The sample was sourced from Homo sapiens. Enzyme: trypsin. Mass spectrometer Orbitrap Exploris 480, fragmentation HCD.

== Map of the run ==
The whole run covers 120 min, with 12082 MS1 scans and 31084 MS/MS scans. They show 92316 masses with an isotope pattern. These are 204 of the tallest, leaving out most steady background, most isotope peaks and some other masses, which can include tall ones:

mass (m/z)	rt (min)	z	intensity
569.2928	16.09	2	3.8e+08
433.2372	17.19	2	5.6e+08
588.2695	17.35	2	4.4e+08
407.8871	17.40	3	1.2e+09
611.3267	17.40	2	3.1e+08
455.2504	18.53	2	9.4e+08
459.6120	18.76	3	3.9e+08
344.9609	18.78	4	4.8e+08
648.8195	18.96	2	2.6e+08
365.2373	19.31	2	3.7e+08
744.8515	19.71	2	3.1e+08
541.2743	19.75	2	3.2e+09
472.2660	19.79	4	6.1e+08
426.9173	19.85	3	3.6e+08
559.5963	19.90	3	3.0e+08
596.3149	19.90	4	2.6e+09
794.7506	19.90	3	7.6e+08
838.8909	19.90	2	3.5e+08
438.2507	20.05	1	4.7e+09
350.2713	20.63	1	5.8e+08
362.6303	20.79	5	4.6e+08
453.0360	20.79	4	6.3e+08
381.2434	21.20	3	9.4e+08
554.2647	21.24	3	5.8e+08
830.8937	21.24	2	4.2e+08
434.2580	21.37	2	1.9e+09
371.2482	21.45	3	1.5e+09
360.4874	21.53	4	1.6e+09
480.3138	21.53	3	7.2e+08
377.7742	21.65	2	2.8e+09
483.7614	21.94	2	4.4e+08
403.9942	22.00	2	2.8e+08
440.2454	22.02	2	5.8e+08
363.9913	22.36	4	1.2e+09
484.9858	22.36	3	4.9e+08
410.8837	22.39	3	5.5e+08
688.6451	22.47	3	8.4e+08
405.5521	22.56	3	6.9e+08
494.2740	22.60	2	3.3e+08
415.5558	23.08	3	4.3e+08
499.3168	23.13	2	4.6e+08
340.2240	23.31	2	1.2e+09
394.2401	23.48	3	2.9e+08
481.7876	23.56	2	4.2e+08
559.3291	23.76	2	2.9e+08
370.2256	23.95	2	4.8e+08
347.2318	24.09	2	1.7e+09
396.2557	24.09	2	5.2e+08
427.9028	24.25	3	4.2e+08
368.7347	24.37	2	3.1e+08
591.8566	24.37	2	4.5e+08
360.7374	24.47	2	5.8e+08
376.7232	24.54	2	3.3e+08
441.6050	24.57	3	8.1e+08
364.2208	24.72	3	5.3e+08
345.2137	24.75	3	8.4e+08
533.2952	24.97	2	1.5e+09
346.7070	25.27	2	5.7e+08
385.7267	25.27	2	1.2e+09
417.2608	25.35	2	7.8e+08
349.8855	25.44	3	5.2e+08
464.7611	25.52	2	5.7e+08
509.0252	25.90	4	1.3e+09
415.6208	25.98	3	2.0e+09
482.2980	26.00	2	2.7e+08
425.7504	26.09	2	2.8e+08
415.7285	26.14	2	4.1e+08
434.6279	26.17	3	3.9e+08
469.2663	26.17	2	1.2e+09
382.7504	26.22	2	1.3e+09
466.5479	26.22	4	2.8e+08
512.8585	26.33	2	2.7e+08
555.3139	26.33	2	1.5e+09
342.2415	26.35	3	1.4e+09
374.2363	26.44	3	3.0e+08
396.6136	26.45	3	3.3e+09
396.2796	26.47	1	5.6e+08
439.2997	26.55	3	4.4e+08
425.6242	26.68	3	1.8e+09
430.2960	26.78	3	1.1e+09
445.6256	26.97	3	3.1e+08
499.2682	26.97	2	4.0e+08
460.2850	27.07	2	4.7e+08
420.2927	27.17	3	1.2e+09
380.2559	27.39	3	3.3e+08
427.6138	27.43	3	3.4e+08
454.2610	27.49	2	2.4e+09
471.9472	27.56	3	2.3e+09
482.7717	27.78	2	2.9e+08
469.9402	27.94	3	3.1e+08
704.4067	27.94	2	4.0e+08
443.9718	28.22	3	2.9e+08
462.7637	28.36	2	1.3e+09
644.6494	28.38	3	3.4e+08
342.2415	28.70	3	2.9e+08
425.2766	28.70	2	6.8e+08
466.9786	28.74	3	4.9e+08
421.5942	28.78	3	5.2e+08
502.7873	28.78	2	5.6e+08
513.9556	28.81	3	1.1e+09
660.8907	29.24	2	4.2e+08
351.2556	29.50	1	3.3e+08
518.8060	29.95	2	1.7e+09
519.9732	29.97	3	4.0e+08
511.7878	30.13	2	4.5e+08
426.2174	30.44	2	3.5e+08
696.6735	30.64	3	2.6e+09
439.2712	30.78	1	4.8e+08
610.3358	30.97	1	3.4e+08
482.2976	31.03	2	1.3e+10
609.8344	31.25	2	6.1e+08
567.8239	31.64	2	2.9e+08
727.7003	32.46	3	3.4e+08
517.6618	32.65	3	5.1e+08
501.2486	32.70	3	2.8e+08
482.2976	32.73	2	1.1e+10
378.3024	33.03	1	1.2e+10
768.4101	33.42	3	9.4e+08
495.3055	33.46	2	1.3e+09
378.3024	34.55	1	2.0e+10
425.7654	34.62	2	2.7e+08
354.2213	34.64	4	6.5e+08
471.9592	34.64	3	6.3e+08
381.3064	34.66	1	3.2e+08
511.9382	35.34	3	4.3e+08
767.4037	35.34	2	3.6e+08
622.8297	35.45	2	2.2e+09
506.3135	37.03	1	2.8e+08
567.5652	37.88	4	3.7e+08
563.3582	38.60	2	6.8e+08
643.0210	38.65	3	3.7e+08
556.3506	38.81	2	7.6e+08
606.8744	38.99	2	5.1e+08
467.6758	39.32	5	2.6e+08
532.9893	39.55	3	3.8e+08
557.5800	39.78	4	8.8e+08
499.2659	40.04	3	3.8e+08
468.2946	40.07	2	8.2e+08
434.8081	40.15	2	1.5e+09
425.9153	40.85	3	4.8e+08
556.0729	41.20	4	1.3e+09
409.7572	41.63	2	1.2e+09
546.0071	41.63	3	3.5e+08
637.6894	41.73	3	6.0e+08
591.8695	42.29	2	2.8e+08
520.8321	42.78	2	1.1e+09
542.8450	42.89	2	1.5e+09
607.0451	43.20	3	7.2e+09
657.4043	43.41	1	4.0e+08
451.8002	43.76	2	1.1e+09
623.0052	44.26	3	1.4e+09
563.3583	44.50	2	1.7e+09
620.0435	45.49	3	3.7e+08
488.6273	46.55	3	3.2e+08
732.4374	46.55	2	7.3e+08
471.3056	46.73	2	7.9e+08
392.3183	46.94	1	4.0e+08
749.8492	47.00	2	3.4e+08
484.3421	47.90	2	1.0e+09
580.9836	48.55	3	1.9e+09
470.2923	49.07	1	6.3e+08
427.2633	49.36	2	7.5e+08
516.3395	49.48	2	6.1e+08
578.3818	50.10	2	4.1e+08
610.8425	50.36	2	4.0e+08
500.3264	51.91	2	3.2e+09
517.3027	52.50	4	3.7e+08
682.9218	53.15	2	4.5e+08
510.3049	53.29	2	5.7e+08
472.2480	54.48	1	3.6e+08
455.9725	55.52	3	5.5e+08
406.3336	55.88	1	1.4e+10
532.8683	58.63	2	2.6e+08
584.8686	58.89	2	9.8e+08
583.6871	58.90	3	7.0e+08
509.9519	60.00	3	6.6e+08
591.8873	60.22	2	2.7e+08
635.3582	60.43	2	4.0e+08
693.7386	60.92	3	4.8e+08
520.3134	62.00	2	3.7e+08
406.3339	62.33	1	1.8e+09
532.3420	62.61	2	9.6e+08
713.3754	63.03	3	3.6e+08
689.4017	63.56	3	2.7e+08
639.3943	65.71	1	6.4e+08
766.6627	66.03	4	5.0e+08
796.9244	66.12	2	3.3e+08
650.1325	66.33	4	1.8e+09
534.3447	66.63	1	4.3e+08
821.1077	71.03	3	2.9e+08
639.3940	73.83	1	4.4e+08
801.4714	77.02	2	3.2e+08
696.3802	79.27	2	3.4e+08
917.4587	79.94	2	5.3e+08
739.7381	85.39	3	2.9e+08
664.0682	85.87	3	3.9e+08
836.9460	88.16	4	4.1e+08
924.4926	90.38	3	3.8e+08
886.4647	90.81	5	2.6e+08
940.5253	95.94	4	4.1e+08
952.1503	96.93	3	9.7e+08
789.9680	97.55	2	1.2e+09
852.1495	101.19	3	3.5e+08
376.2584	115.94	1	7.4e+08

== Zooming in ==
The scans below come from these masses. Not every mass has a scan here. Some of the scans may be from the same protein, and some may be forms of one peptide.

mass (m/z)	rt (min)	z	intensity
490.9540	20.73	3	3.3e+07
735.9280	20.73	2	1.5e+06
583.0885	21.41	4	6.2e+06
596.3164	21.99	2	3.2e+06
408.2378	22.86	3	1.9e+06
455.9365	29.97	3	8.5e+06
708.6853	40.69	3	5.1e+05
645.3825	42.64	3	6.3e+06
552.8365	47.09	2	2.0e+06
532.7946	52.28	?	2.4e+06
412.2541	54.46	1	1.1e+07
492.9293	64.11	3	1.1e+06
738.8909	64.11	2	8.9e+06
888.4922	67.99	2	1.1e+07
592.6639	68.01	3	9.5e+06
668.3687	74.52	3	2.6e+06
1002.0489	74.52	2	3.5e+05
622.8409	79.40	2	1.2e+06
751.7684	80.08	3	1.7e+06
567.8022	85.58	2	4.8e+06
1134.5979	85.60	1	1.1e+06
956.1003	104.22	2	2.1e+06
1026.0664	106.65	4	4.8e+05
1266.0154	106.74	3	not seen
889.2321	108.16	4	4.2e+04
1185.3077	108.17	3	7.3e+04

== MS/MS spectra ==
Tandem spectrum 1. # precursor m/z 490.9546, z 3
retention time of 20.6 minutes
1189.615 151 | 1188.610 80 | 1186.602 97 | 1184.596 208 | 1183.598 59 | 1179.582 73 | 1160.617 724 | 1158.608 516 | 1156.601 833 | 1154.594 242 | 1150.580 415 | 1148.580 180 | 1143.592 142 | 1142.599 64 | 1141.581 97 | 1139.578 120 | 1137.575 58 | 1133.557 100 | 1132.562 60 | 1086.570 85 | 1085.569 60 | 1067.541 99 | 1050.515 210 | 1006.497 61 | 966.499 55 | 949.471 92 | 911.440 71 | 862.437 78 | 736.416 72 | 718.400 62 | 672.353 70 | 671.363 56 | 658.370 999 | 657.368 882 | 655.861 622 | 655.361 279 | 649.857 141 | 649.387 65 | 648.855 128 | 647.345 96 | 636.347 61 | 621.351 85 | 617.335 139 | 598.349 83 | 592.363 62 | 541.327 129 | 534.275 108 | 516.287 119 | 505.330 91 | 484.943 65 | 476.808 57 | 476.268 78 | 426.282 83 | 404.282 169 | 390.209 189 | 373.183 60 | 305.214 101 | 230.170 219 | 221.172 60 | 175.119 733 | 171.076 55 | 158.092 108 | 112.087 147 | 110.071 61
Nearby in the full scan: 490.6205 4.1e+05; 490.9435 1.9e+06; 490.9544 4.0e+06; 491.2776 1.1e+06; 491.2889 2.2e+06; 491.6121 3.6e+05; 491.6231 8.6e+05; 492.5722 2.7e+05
Possible sequences:
  (+304.21)-NK(+304.21)TENTR [0.90]
Fragment matches: 112.087 is imm(R-NH3); 158.092 is y1-NH3; 175.119 is y1; 305.214 is whole tag; 373.183 is y3-NH3; 390.209 is y3; 426.282 is b2^2+; 476.808 is b3^2+; 541.327 is b4^2+; 598.349 is b5^2+
Probable co-eluting peptide: (+304.21)-VTSGSTTTTRR, 3+, precursor 490.94. Ions: 505.330 is b2; 592.363 is b3; 649.387 is b4; 736.416 is b5; 966.499 is y9; 1067.541 is y10

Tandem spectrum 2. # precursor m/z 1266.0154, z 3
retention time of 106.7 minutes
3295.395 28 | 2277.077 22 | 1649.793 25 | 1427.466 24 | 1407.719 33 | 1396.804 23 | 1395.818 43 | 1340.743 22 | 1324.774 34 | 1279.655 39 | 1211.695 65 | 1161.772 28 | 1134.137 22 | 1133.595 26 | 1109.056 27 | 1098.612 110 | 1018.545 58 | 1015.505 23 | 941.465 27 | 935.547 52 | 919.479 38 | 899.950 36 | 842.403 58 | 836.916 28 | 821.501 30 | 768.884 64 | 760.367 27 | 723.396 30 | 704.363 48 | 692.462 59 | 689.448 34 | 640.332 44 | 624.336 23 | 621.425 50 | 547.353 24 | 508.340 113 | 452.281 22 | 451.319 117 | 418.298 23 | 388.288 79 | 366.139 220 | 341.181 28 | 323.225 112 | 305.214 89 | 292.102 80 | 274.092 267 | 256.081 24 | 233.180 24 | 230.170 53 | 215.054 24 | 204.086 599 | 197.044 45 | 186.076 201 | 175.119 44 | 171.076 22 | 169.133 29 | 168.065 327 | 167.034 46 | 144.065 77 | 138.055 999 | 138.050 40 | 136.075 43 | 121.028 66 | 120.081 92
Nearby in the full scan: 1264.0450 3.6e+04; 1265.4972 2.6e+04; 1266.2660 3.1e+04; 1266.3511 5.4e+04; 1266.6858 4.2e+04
Possible sequences:
  NK(+304.21)DQEVNFQEYVTFLGALALIYNEALK(+304.21)G [0.99]
Fragment matches: 120.081 is imm(F); 136.075 is imm(Y); 305.214 is whole tag; 508.340 is y2; 547.353 is b2; 621.425 is y3; 640.332 is b8^2+; 692.462 is y4; 704.363 is b9^2+; 760.367 is b10-NH3^2+; 768.884 is b10^2+; 821.501 is y5; 899.950 is b12^2+; 919.479 is b5; 935.547 is y6; 941.465 is b13-H2O^2+; 1018.545 is b6; 1098.612 is y7; 1109.056 is b16^2+; 1211.695 is y8; 1279.655 is b8; 1324.774 is y9; 1395.818 is y10; 1407.719 is b9

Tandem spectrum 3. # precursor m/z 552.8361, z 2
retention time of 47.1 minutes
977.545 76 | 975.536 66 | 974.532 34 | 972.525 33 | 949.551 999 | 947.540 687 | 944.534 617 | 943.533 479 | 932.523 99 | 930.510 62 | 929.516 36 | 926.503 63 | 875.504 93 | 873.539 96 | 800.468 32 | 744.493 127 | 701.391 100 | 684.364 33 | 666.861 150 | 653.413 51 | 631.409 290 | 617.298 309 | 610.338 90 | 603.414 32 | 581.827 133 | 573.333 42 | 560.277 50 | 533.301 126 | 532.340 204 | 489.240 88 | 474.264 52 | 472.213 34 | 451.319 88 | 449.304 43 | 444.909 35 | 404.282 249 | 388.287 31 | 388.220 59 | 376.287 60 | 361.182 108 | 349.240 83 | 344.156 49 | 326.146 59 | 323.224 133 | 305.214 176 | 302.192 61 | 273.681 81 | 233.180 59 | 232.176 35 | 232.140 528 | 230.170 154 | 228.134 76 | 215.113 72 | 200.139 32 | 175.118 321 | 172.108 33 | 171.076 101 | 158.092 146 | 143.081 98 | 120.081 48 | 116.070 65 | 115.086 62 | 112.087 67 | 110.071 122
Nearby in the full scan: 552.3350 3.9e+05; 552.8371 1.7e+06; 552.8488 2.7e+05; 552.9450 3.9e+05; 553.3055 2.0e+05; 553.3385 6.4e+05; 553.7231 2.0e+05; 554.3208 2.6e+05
Possible sequences:
  (+304.21)-VQVIEGR [0.99]
Fragment matches: 112.087 is imm(R-NH3); 158.092 is y1-NH3; 175.118 is y1; 215.113 is y2-NH3; 232.140 is y2; 305.214 is whole tag; 344.156 is y3-NH3; 361.182 is y3; 376.287 is a1; 404.282 is b1; 474.264 is y4; 532.340 is b2; 573.333 is y5; 603.414 is a3; 631.409 is b3; 684.364 is y6-NH3; 701.391 is y6; 744.493 is b4; 873.539 is b5

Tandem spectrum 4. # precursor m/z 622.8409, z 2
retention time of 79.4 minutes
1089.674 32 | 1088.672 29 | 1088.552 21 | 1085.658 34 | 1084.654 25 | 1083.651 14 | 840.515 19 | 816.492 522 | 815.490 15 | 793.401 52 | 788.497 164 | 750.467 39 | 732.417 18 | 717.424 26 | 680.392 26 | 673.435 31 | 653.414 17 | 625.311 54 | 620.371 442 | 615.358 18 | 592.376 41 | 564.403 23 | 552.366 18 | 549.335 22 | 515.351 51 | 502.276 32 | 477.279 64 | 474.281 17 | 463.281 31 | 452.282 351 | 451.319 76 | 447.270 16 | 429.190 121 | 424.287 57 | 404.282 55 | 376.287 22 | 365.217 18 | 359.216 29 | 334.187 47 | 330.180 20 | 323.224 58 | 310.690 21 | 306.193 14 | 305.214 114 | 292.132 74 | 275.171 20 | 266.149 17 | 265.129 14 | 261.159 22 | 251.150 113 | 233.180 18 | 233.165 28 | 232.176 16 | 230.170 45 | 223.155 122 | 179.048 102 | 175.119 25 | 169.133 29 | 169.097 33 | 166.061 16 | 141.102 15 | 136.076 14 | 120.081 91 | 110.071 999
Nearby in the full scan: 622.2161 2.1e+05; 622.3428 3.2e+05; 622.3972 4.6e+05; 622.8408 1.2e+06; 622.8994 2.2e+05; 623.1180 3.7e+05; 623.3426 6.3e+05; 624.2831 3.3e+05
Possible sequences:
  (+304.21)-FPAPVHIC(+57.02) [0.99]
Fragment matches: 110.071 is imm(H); 120.081 is imm(F); 141.102 is internal-PA-CO; 169.097 is internal-PA; 179.048 is y1; 223.155 is internal-HI-CO; 251.150 is internal-HI; 266.149 is internal-PAP; 292.132 is y2; 305.214 is whole tag; 334.187 is internal-PVH; 365.217 is internal-PAPV; 424.287 is a1; 429.190 is y3; 447.270 is internal-PVHI; 452.282 is b1; 477.279 is b6^2+; 502.276 is internal-PAPVH; 549.335 is b2; 592.376 is a3; 615.358 is internal-PAPVHI; 620.371 is b3; 625.311 is y5; 717.424 is b4; 788.497 is a5; 793.401 is y7; 816.492 is b5

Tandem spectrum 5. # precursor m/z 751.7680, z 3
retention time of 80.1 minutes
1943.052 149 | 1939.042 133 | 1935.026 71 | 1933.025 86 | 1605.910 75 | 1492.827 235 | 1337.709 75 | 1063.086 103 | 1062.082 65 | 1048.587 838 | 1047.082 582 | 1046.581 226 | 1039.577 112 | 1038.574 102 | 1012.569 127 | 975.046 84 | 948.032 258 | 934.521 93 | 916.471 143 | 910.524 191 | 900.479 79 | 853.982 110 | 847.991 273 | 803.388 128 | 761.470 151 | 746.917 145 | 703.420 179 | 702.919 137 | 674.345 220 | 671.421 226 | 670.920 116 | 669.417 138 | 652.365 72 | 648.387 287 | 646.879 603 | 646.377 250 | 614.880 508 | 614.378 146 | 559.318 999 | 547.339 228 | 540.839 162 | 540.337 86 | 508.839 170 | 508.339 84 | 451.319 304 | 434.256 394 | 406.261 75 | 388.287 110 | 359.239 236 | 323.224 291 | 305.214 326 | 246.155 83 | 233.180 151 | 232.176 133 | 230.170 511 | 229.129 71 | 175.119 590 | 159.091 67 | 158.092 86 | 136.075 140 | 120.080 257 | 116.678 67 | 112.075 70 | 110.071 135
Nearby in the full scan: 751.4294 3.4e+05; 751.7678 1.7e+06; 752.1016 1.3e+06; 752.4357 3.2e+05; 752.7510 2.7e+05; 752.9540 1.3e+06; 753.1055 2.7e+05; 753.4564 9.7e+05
Possible sequences:
  (+304.21)-ELTIGSK(+304.21)LQ(+0.98)DAEIAR [0.99]
Fragment matches: 158.092 is y1-NH3; 175.119 is y1; 229.129 is y2-NH3; 246.155 is y2; 305.214 is whole tag; 359.239 is y3; 406.261 is a1; 434.256 is b1; 547.339 is b2; 559.318 is y5; 648.387 is b3; 669.417 is b7^2+; 674.345 is y6; 746.917 is y11^2+; 761.470 is b4; 803.388 is y7; 847.991 is b10^2+; 853.982 is y13^2+; 910.524 is y14^2+; 916.471 is y8; 948.032 is b12^2+; 1492.827 is y11; 1605.910 is y12

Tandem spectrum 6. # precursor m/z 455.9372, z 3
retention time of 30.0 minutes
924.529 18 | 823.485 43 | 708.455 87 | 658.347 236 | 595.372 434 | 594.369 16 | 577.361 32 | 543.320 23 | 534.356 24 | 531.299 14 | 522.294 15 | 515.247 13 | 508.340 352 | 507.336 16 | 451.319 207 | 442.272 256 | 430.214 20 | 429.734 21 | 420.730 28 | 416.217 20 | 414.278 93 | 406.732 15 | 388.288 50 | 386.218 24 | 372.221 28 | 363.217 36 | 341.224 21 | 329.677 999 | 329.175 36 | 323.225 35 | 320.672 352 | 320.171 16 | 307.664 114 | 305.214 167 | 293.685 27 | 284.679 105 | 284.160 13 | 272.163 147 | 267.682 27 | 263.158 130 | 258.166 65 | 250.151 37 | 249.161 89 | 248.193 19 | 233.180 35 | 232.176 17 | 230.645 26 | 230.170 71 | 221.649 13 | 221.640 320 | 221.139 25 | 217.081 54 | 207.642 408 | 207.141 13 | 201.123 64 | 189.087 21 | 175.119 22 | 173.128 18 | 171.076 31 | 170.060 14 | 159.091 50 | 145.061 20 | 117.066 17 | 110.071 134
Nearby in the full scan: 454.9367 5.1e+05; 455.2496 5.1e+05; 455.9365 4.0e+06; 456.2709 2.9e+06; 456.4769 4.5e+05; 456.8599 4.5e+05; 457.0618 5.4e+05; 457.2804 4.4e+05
Possible sequences:
  (+304.21)-HTDLSGK(+304.21) [0.99]
Fragment matches: 110.071 is imm(H); 117.066 is internal-SG-CO; 145.061 is internal-SG; 173.128 is internal-LS-CO; 189.087 is internal-TD-CO; 201.123 is internal-LS; 217.081 is internal-TD; 221.640 is b1^2+; 263.158 is b2-H2O^2+; 272.163 is b2^2+; 305.214 is whole tag; 320.672 is b3-H2O^2+; 329.677 is b3^2+; 386.218 is b4^2+; 414.278 is a1; 420.730 is b5-H2O^2+; 429.734 is b5^2+; 442.272 is b1; 451.319 is y1; 508.340 is y2; 543.320 is b2; 577.361 is y3-H2O; 595.372 is y3; 658.347 is b3; 708.455 is y4; 823.485 is y5; 924.529 is y6

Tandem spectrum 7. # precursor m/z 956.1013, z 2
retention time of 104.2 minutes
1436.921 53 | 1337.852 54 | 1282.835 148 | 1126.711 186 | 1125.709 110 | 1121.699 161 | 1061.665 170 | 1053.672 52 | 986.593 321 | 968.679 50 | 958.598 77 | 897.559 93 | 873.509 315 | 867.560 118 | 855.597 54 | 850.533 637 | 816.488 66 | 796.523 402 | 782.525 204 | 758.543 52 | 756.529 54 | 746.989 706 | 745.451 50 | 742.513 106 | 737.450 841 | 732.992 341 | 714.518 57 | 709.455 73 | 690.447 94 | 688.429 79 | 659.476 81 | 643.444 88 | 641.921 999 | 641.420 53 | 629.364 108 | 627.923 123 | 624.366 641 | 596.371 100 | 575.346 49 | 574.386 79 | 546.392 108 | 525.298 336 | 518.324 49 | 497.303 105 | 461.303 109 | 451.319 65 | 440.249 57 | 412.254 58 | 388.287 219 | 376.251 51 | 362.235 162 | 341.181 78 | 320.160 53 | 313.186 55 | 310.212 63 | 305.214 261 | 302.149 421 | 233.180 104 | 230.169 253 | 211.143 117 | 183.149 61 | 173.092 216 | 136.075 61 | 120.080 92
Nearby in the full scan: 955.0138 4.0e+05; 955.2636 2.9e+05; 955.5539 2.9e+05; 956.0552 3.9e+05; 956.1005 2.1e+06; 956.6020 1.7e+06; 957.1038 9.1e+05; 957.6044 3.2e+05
Possible sequences:
  (+304.21)-GYVIIK(+304.21)PLVW(+15.99)V [0.90]
Fragment matches: 136.075 is imm(Y); 183.149 is internal-PL-CO; 211.143 is internal-PL; 302.149 is y2-H2O; 305.214 is whole tag; 310.212 is internal-PLV; 320.160 is y2; 362.235 is b1; 497.303 is a2; 525.298 is b2; 546.392 is internal-IK(+304.21); 596.371 is a3; 624.366 is b3; 629.364 is y5; 641.921 is b6^2+; 643.444 is internal-IK(+304.21)P; 659.476 is internal-IIK(+304.21); 690.447 is b7^2+; 709.455 is a4; 737.450 is b4; 742.513 is internal-K(+304.21)PLV; 746.989 is b8^2+; 756.529 is internal-IIK(+304.21)P; 758.543 is internal-VIIK(+304.21); 796.523 is b9^2+; 850.533 is b5; 897.559 is b10^2+; 1061.665 is y6; 1282.835 is b6

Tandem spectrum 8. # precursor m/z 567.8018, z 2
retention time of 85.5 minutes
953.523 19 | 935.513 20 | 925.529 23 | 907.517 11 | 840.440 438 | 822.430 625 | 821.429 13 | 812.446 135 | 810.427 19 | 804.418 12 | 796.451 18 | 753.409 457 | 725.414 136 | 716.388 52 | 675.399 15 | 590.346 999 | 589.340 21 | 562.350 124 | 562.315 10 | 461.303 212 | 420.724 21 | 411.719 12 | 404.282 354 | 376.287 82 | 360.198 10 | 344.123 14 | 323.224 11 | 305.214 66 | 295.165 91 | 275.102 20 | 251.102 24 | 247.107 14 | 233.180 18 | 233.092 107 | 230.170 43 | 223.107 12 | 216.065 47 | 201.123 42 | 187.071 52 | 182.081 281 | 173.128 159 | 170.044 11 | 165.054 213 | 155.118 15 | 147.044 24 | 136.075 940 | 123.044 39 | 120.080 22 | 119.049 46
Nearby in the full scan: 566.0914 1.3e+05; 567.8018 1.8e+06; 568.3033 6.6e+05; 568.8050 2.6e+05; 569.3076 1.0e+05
Possible sequences:
  (+304.21)-VGEYSLY [0.99]
Fragment matches: 136.075 is imm(Y); 173.128 is internal-SL-CO; 182.081 is y1; 187.071 is internal-GE; 201.123 is internal-SL; 223.107 is internal-YS-CO; 233.092 is internal-YS-H2O; 251.102 is internal-YS; 295.165 is y2; 305.214 is whole tag; 376.287 is a1; 404.282 is b1; 461.303 is b2; 562.350 is a3; 590.346 is b3; 725.414 is a4; 753.409 is b4; 812.446 is a5; 822.430 is b5-H2O; 840.440 is b5; 925.529 is a6; 935.513 is b6-H2O; 953.523 is b6

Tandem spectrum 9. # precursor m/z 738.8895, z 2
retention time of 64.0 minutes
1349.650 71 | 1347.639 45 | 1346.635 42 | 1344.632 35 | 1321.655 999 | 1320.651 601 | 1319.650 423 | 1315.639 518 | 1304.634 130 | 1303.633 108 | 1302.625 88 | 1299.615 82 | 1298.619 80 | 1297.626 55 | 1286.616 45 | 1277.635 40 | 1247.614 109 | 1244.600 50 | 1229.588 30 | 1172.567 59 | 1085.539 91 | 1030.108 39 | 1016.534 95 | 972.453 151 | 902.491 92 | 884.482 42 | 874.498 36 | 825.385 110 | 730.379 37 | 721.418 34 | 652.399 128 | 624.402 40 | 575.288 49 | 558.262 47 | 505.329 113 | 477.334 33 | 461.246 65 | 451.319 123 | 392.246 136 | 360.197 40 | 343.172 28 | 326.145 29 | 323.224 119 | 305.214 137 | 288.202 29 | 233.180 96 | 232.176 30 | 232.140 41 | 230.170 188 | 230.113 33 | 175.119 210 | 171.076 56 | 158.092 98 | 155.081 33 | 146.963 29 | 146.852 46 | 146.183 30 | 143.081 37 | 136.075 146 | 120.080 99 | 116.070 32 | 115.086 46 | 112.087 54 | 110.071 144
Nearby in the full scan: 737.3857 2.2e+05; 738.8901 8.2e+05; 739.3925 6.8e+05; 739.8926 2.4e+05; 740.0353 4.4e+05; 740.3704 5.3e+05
Possible sequences:
  (+304.21)-SLFSYNTQGR [0.99]
Fragment matches: 112.087 is imm(R-NH3); 120.080 is imm(F); 136.075 is imm(Y); 158.092 is y1-NH3; 175.119 is y1; 232.140 is y2; 305.214 is whole tag; 343.172 is y3-NH3; 360.197 is y3; 392.246 is b1; 461.246 is y4; 477.334 is a2; 505.329 is b2; 558.262 is y5-NH3; 575.288 is y5; 624.402 is a3; 652.399 is b3; 721.418 is b4-H2O; 730.379 is precursor-NH3^2+; 825.385 is y7; 874.498 is a5; 884.482 is b5-H2O; 902.491 is b5; 972.453 is y8; 1016.534 is b6; 1085.539 is y9

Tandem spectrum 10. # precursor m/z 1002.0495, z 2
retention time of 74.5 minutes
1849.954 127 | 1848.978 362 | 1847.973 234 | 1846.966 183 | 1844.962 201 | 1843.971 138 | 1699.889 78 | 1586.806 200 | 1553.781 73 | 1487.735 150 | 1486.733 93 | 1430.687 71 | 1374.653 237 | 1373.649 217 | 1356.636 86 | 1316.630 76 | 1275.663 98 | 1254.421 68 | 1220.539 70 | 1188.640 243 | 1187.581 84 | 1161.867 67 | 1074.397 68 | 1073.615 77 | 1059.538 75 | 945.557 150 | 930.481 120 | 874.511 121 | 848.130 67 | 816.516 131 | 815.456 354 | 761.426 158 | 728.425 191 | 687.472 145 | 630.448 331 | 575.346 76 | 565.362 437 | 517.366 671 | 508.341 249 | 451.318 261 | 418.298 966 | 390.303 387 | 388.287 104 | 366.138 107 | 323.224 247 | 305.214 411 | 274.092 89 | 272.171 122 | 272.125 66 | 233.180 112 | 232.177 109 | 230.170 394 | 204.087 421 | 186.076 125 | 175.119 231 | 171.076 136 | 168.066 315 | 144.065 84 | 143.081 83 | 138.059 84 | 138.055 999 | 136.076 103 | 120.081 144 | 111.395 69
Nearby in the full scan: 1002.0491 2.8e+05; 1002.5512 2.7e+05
Possible sequences:
  (+304.21)-IVLGQ(+0.98)EQDSYGGK(+304.21) [0.99]
Fragment matches: 136.076 is imm(Y); 305.214 is whole tag; 390.303 is a1; 418.298 is b1; 451.318 is y1; 508.341 is y2; 517.366 is b2; 565.362 is y3; 630.448 is b3; 687.472 is b4; 728.425 is y4; 815.456 is y5; 816.516 is b5; 930.481 is y6; 945.557 is b6; 1073.615 is b7; 1187.581 is y8; 1188.640 is b8; 1275.663 is b9; 1316.630 is y9; 1373.649 is y10; 1374.653 is y10 isotope; 1486.733 is y11; 1487.735 is y11 isotope

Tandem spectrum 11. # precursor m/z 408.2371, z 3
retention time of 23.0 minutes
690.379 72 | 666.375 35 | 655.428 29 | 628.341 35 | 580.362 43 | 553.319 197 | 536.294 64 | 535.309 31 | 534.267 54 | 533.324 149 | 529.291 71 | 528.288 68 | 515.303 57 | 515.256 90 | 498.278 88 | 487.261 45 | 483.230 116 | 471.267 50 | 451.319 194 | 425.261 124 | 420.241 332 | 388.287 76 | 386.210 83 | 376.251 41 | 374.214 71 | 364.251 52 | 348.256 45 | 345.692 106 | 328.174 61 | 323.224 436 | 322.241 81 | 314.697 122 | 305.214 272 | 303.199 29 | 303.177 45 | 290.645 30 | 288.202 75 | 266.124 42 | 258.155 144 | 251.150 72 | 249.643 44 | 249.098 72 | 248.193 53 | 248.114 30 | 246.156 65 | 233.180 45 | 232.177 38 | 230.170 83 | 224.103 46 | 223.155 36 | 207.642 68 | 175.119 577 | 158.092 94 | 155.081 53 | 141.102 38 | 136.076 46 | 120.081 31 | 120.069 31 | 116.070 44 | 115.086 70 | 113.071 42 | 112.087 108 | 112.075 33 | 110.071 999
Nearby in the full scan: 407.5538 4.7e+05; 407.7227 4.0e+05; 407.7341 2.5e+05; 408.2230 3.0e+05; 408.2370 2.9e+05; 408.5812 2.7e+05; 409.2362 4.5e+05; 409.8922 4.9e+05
Possible sequences:
  (+304.21)-DLHQHLR [0.99]
Fragment matches: 110.071 is imm(H); 112.087 is imm(R-NH3); 158.092 is y1-NH3; 175.119 is y1; 223.155 is internal-LH-CO; 251.150 is internal-LH; 266.124 is internal-HQ; 288.202 is y2; 305.214 is whole tag; 345.692 is y5^2+; 420.241 is b1; 425.261 is y3; 533.324 is b2; 535.309 is y4-H2O; 536.294 is y4-NH3; 553.319 is y4; 690.379 is y5

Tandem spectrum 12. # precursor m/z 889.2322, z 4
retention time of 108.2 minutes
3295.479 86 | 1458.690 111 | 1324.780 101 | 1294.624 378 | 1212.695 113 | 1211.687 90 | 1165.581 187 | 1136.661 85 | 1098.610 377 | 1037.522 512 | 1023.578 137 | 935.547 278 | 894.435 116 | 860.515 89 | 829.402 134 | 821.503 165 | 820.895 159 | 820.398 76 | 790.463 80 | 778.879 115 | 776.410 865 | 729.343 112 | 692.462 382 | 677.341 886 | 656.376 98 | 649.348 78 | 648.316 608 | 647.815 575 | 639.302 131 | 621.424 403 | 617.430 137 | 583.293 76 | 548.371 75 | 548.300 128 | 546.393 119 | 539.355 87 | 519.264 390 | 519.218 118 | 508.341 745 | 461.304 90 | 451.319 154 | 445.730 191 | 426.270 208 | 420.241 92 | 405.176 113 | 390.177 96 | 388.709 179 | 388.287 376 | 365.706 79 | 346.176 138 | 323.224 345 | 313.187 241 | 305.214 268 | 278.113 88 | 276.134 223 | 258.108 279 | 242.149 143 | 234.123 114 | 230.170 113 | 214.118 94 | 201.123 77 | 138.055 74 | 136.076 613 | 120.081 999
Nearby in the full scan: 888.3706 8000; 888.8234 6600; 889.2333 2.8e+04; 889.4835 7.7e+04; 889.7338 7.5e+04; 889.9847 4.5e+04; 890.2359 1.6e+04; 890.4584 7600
Compared with scan 2, this peptide measures about 242.12 Da lighter. The peaks in common include scan 2's y2, y3, y4, y5, y6, y7, y8 and y9. Shifted by that mass: scan 2's b5 to 677.341 (b3 here), b6 to 776.410 (b4 here), b8 to 1037.522 (b6 here), b9 to 1165.581 (b7 here).
Possible sequences:
  (+304.21)-DQEVNFQEYVTFLGALALIYNEALK(+304.21)G [0.99]
Fragment matches: 120.081 is imm(F); 136.076 is imm(Y); 201.123 is internal-VT; 214.118 is internal-VN; 242.149 is internal-LGA; 258.108 is internal-QE; 276.134 is internal-FQ; 278.113 is internal-YN; 305.214 is whole tag; 313.187 is internal-GALA; 390.177 is internal-NFQ; 405.176 is internal-FQE; 420.241 is b1; 508.341 is y2; 519.218 is internal-NFQE; 546.393 is internal-LK(+304.21); 548.300 is b2; 617.430 is internal-ALK(+304.21); 621.424 is y3; 649.348 is a3; 677.341 is b3; 692.462 is y4; 776.410 is b4; 821.503 is y5; 935.547 is y6; 1037.522 is b6; 1098.610 is y7; 1165.581 is b7; 1211.687 is y8; 1212.695 is y8 isotope; 1294.624 is b8; 1324.780 is y9

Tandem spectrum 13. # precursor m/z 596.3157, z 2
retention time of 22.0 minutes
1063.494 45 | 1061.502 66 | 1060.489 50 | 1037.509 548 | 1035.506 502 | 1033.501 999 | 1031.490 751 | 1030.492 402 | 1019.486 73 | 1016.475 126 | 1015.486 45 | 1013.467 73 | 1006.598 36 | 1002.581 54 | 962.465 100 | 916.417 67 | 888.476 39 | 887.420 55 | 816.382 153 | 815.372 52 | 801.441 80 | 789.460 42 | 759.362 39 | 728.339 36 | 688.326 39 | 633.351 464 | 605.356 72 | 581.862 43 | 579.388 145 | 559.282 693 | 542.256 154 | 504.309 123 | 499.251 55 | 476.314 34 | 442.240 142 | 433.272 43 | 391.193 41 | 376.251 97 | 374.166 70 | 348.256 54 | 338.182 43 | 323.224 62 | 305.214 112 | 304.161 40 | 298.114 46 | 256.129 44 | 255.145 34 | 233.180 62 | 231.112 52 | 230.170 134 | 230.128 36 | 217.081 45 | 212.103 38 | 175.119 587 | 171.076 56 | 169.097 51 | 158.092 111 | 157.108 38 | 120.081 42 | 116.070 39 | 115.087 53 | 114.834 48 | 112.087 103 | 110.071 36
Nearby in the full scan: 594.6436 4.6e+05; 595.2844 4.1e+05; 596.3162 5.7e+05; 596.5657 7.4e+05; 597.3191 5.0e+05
Possible sequences:
  (+304.21)-AGAEPASER [0.99]
Fragment matches: 112.087 is imm(R-NH3); 157.108 is y1-H2O; 158.092 is y1-NH3; 175.119 is y1; 256.129 is internal-PAS; 304.161 is y2; 305.214 is whole tag; 348.256 is a1; 374.166 is y3-NH3; 376.251 is b1; 391.193 is y3; 433.272 is b2; 476.314 is a3; 504.309 is b3; 542.256 is y5-NH3; 559.282 is y5; 605.356 is a4; 633.351 is b4; 688.326 is y6; 759.362 is y7; 801.441 is b6; 816.382 is y8; 888.476 is b7

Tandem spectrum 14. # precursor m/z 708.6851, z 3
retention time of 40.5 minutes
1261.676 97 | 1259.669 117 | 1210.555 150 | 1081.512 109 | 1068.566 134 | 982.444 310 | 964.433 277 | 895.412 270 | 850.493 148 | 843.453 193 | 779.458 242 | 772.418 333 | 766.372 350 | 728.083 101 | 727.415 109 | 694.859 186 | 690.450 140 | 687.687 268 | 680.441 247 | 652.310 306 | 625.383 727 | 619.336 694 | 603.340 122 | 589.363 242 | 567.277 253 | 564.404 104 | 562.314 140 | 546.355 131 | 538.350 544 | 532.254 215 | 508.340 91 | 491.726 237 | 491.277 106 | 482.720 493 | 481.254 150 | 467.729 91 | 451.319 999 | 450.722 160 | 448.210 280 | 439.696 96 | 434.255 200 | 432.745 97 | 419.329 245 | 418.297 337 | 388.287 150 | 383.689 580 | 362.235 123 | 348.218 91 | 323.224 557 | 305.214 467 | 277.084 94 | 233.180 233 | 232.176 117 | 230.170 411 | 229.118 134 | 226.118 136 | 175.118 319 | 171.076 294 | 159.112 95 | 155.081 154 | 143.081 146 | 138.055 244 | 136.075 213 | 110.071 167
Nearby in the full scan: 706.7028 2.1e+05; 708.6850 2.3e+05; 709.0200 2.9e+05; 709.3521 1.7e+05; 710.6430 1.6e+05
Possible sequences:
  (+304.21)-EGQM(+15.99)ESVEAAM(+15.99)SSK(+304.21) [0.99]
Fragment matches: 305.214 is whole tag; 434.255 is b1; 451.319 is y1; 491.277 is b2; 538.350 is y2; 619.336 is b3; 625.383 is y3; 766.372 is b4; 772.418 is y4; 779.458 is y5-CH4SO; 843.453 is y5; 850.493 is y6-CH4SO; 895.412 is b5; 964.433 is b6-H2O; 982.444 is b6; 1081.512 is b7; 1210.555 is b8

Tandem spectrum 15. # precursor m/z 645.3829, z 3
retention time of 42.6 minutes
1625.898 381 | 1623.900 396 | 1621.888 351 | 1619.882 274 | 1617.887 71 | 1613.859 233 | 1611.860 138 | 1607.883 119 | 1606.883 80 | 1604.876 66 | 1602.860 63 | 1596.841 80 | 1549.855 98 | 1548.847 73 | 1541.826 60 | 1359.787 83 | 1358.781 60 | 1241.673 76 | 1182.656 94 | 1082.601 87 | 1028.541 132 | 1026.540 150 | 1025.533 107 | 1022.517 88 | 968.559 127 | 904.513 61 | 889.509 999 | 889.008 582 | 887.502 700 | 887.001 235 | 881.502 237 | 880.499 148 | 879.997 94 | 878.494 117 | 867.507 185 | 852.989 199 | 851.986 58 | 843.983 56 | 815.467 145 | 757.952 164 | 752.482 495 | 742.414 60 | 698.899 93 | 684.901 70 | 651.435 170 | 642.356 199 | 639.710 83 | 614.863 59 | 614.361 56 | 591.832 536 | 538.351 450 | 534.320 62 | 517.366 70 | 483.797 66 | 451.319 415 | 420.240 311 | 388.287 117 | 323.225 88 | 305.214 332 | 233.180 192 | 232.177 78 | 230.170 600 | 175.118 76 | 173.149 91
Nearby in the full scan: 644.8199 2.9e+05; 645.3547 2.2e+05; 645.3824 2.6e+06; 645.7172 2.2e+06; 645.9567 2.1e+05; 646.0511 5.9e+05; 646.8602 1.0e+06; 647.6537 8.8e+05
Possible sequences:
  (+304.21)-DK(+304.21)NTDTLSK(+304.21) [0.99]
Fragment matches: 305.214 is whole tag; 420.240 is b1; 451.319 is y1; 483.797 is b3^2+; 534.320 is b4^2+; 538.351 is y2; 591.832 is b5^2+; 639.710 is precursor-NH3^3+; 642.356 is b6^2+; 651.435 is y3; 698.899 is b7^2+; 742.414 is b8^2+; 752.482 is y4; 757.952 is y8^2+; 867.507 is y5; 968.559 is y6; 1082.601 is y7; 1182.656 is b5

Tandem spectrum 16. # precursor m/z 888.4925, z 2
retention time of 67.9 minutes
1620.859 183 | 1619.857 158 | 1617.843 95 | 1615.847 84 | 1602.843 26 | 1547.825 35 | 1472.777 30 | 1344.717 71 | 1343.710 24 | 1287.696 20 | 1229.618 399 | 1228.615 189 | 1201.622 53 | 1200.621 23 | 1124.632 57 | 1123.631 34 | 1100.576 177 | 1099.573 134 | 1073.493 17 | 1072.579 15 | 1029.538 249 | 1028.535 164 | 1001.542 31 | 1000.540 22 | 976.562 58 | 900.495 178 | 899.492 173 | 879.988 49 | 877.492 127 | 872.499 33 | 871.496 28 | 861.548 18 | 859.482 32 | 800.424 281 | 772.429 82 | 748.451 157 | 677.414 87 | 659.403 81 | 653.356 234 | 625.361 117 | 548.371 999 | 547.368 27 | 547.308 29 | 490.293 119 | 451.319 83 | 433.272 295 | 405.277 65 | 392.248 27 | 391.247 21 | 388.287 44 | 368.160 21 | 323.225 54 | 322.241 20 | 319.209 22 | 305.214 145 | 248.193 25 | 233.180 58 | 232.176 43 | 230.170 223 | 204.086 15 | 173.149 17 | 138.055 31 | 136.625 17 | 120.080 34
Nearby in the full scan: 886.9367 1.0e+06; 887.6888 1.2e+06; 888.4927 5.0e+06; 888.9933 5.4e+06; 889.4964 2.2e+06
Possible sequences:
  (+304.21)-QGYFVEAQ(+0.98)PK(+304.21) [0.99]
Fragment matches: 120.080 is imm(F); 305.214 is whole tag; 368.160 is internal-GYF; 405.277 is a1; 433.272 is b1; 451.319 is y1; 490.293 is b2; 548.371 is y2; 625.361 is a3; 653.356 is b3; 659.403 is y3-H2O; 677.414 is y3; 748.451 is y4; 772.429 is a4; 800.424 is b4; 859.482 is y5-H2O; 871.496 is a5; 877.492 is y5; 879.988 is precursor-NH3^2+; 899.492 is b5; 900.495 is b5 isotope; 976.562 is y6; 1000.540 is a6; 1028.535 is b6; 1099.573 is b7; 1100.576 is b7 isotope; 1123.631 is y7; 1200.621 is a8; 1228.615 is b8; 1343.710 is y9

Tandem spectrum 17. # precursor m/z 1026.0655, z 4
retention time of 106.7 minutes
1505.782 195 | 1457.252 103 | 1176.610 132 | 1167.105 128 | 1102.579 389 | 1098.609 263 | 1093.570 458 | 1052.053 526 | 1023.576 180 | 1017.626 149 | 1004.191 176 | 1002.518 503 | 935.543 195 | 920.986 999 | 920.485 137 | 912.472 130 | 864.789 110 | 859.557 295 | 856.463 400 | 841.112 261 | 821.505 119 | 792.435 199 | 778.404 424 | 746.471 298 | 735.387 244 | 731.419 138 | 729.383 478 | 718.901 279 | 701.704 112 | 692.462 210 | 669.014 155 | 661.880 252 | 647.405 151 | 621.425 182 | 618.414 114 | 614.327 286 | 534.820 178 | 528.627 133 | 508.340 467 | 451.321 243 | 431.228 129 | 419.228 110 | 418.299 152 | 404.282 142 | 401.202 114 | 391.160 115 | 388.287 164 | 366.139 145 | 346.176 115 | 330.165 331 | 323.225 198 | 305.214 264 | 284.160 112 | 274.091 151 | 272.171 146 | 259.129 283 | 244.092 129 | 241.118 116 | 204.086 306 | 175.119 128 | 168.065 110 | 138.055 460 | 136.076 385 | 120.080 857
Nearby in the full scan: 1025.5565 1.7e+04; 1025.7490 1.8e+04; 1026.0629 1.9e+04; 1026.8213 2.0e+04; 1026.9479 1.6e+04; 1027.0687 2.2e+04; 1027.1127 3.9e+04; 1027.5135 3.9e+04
Possible sequences:
  (+304.21)-NK(+304.21)DQEVNFQEYVTFLGALALIYNEALK(+304.21)G isolated at M+1 [0.99]
Fragment matches: 120.080 is imm(F); 136.076 is imm(Y); 244.092 is internal-DQ; 305.214 is whole tag; 419.228 is internal-TFLG; 508.340 is y2; 621.425 is y3; 661.880 is b6^2+; 692.462 is y4; 718.901 is b7^2+; 746.471 is internal-EALK(+304.21); 792.435 is b8^2+; 821.505 is y5; 856.463 is b9^2+; 912.472 is b10-NH3^2+; 920.986 is b10^2+; 935.543 is y6; 1002.518 is b11^2+; 1052.053 is b12^2+; 1093.570 is b13-H2O^2+; 1098.609 is y7; 1102.579 is b13^2+; 1167.105 is b14-H2O^2+

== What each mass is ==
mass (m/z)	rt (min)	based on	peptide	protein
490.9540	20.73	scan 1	(+304.21)-NK(+304.21)TENTR	FLG, a contaminant
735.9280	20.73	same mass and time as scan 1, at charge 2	(+304.21)-NK(+304.21)TENTR	FLG, a contaminant
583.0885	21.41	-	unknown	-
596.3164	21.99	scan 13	(+304.21)-AGAEPASER	KNG1 (or a close relative)
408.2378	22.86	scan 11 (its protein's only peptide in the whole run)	(+304.21)-DLHQHLR	VMA12 (rests on one peptide)
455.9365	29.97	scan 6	(+304.21)-HTDLSGK(+304.21)	APCS
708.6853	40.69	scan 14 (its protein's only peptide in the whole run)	(+304.21)-EGQM(+15.99)ESVEAAM(+15.99)SSK(+304.21)	SERPINA7 (rests on one peptide)
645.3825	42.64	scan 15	(+304.21)-DK(+304.21)NTDTLSK(+304.21)	FLG, a contaminant
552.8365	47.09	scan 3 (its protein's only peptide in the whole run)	(+304.21)-VQVIEGR	DYSF (rests on one peptide)
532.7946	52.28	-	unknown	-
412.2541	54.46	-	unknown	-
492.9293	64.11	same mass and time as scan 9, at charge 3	(+304.21)-SLFSYNTQGR	APCS
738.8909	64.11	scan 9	(+304.21)-SLFSYNTQGR	APCS
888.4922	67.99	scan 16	(+304.21)-QGYFVEAQ(+0.98)PK(+304.21)	APCS
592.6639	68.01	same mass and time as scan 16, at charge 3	(+304.21)-QGYFVEAQ(+0.98)PK(+304.21)	APCS
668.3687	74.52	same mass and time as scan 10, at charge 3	(+304.21)-IVLGQ(+0.98)EQDSYGGK(+304.21)	APCS
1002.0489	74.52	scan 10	(+304.21)-IVLGQ(+0.98)EQDSYGGK(+304.21)	APCS
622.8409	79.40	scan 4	(+304.21)-FPAPVHIC(+57.02)	APCS
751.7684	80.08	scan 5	(+304.21)-ELTIGSK(+304.21)LQ(+0.98)DAEIAR	S100A6
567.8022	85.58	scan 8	(+304.21)-VGEYSLY	APCS
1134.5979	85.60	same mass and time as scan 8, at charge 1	(+304.21)-VGEYSLY	APCS
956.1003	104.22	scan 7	(+304.21)-GYVIIK(+304.21)PLVW(+15.99)V	APCS
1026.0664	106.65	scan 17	(+304.21)-NK(+304.21)DQEVNFQEYVTFLGALALIYNEALK(+304.21)G isolated at M+1	S100A6
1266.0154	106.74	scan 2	NK(+304.21)DQEVNFQEYVTFLGALALIYNEALK(+304.21)G	S100A6
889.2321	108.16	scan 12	(+304.21)-DQEVNFQEYVTFLGALALIYNEALK(+304.21)G	S100A6
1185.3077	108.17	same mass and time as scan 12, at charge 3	(+304.21)-DQEVNFQEYVTFLGALALIYNEALK(+304.21)G	S100A6

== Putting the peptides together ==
- Scans 1 and 15: 2 peptides of Filaggrin (FLG, P20930), a common contaminant. These scans cover residues 22-30 and 186-192 of its 4061 residues.
- Scans 2, 5, 12 and 17: 3 peptides of Protein S100-A6 (S100A6, P06703). These scans cover residues 41-55 and 63-90 of its 90 residues.
- Scans 4, 6, 7, 8, 9, 10 and 16: 7 peptides of Serum amyloid P-component (APCS, P02743). These scans cover residues 20-26, 67-76, 87-93, 107-114, 140-162 and 213-223 of its 223 residues.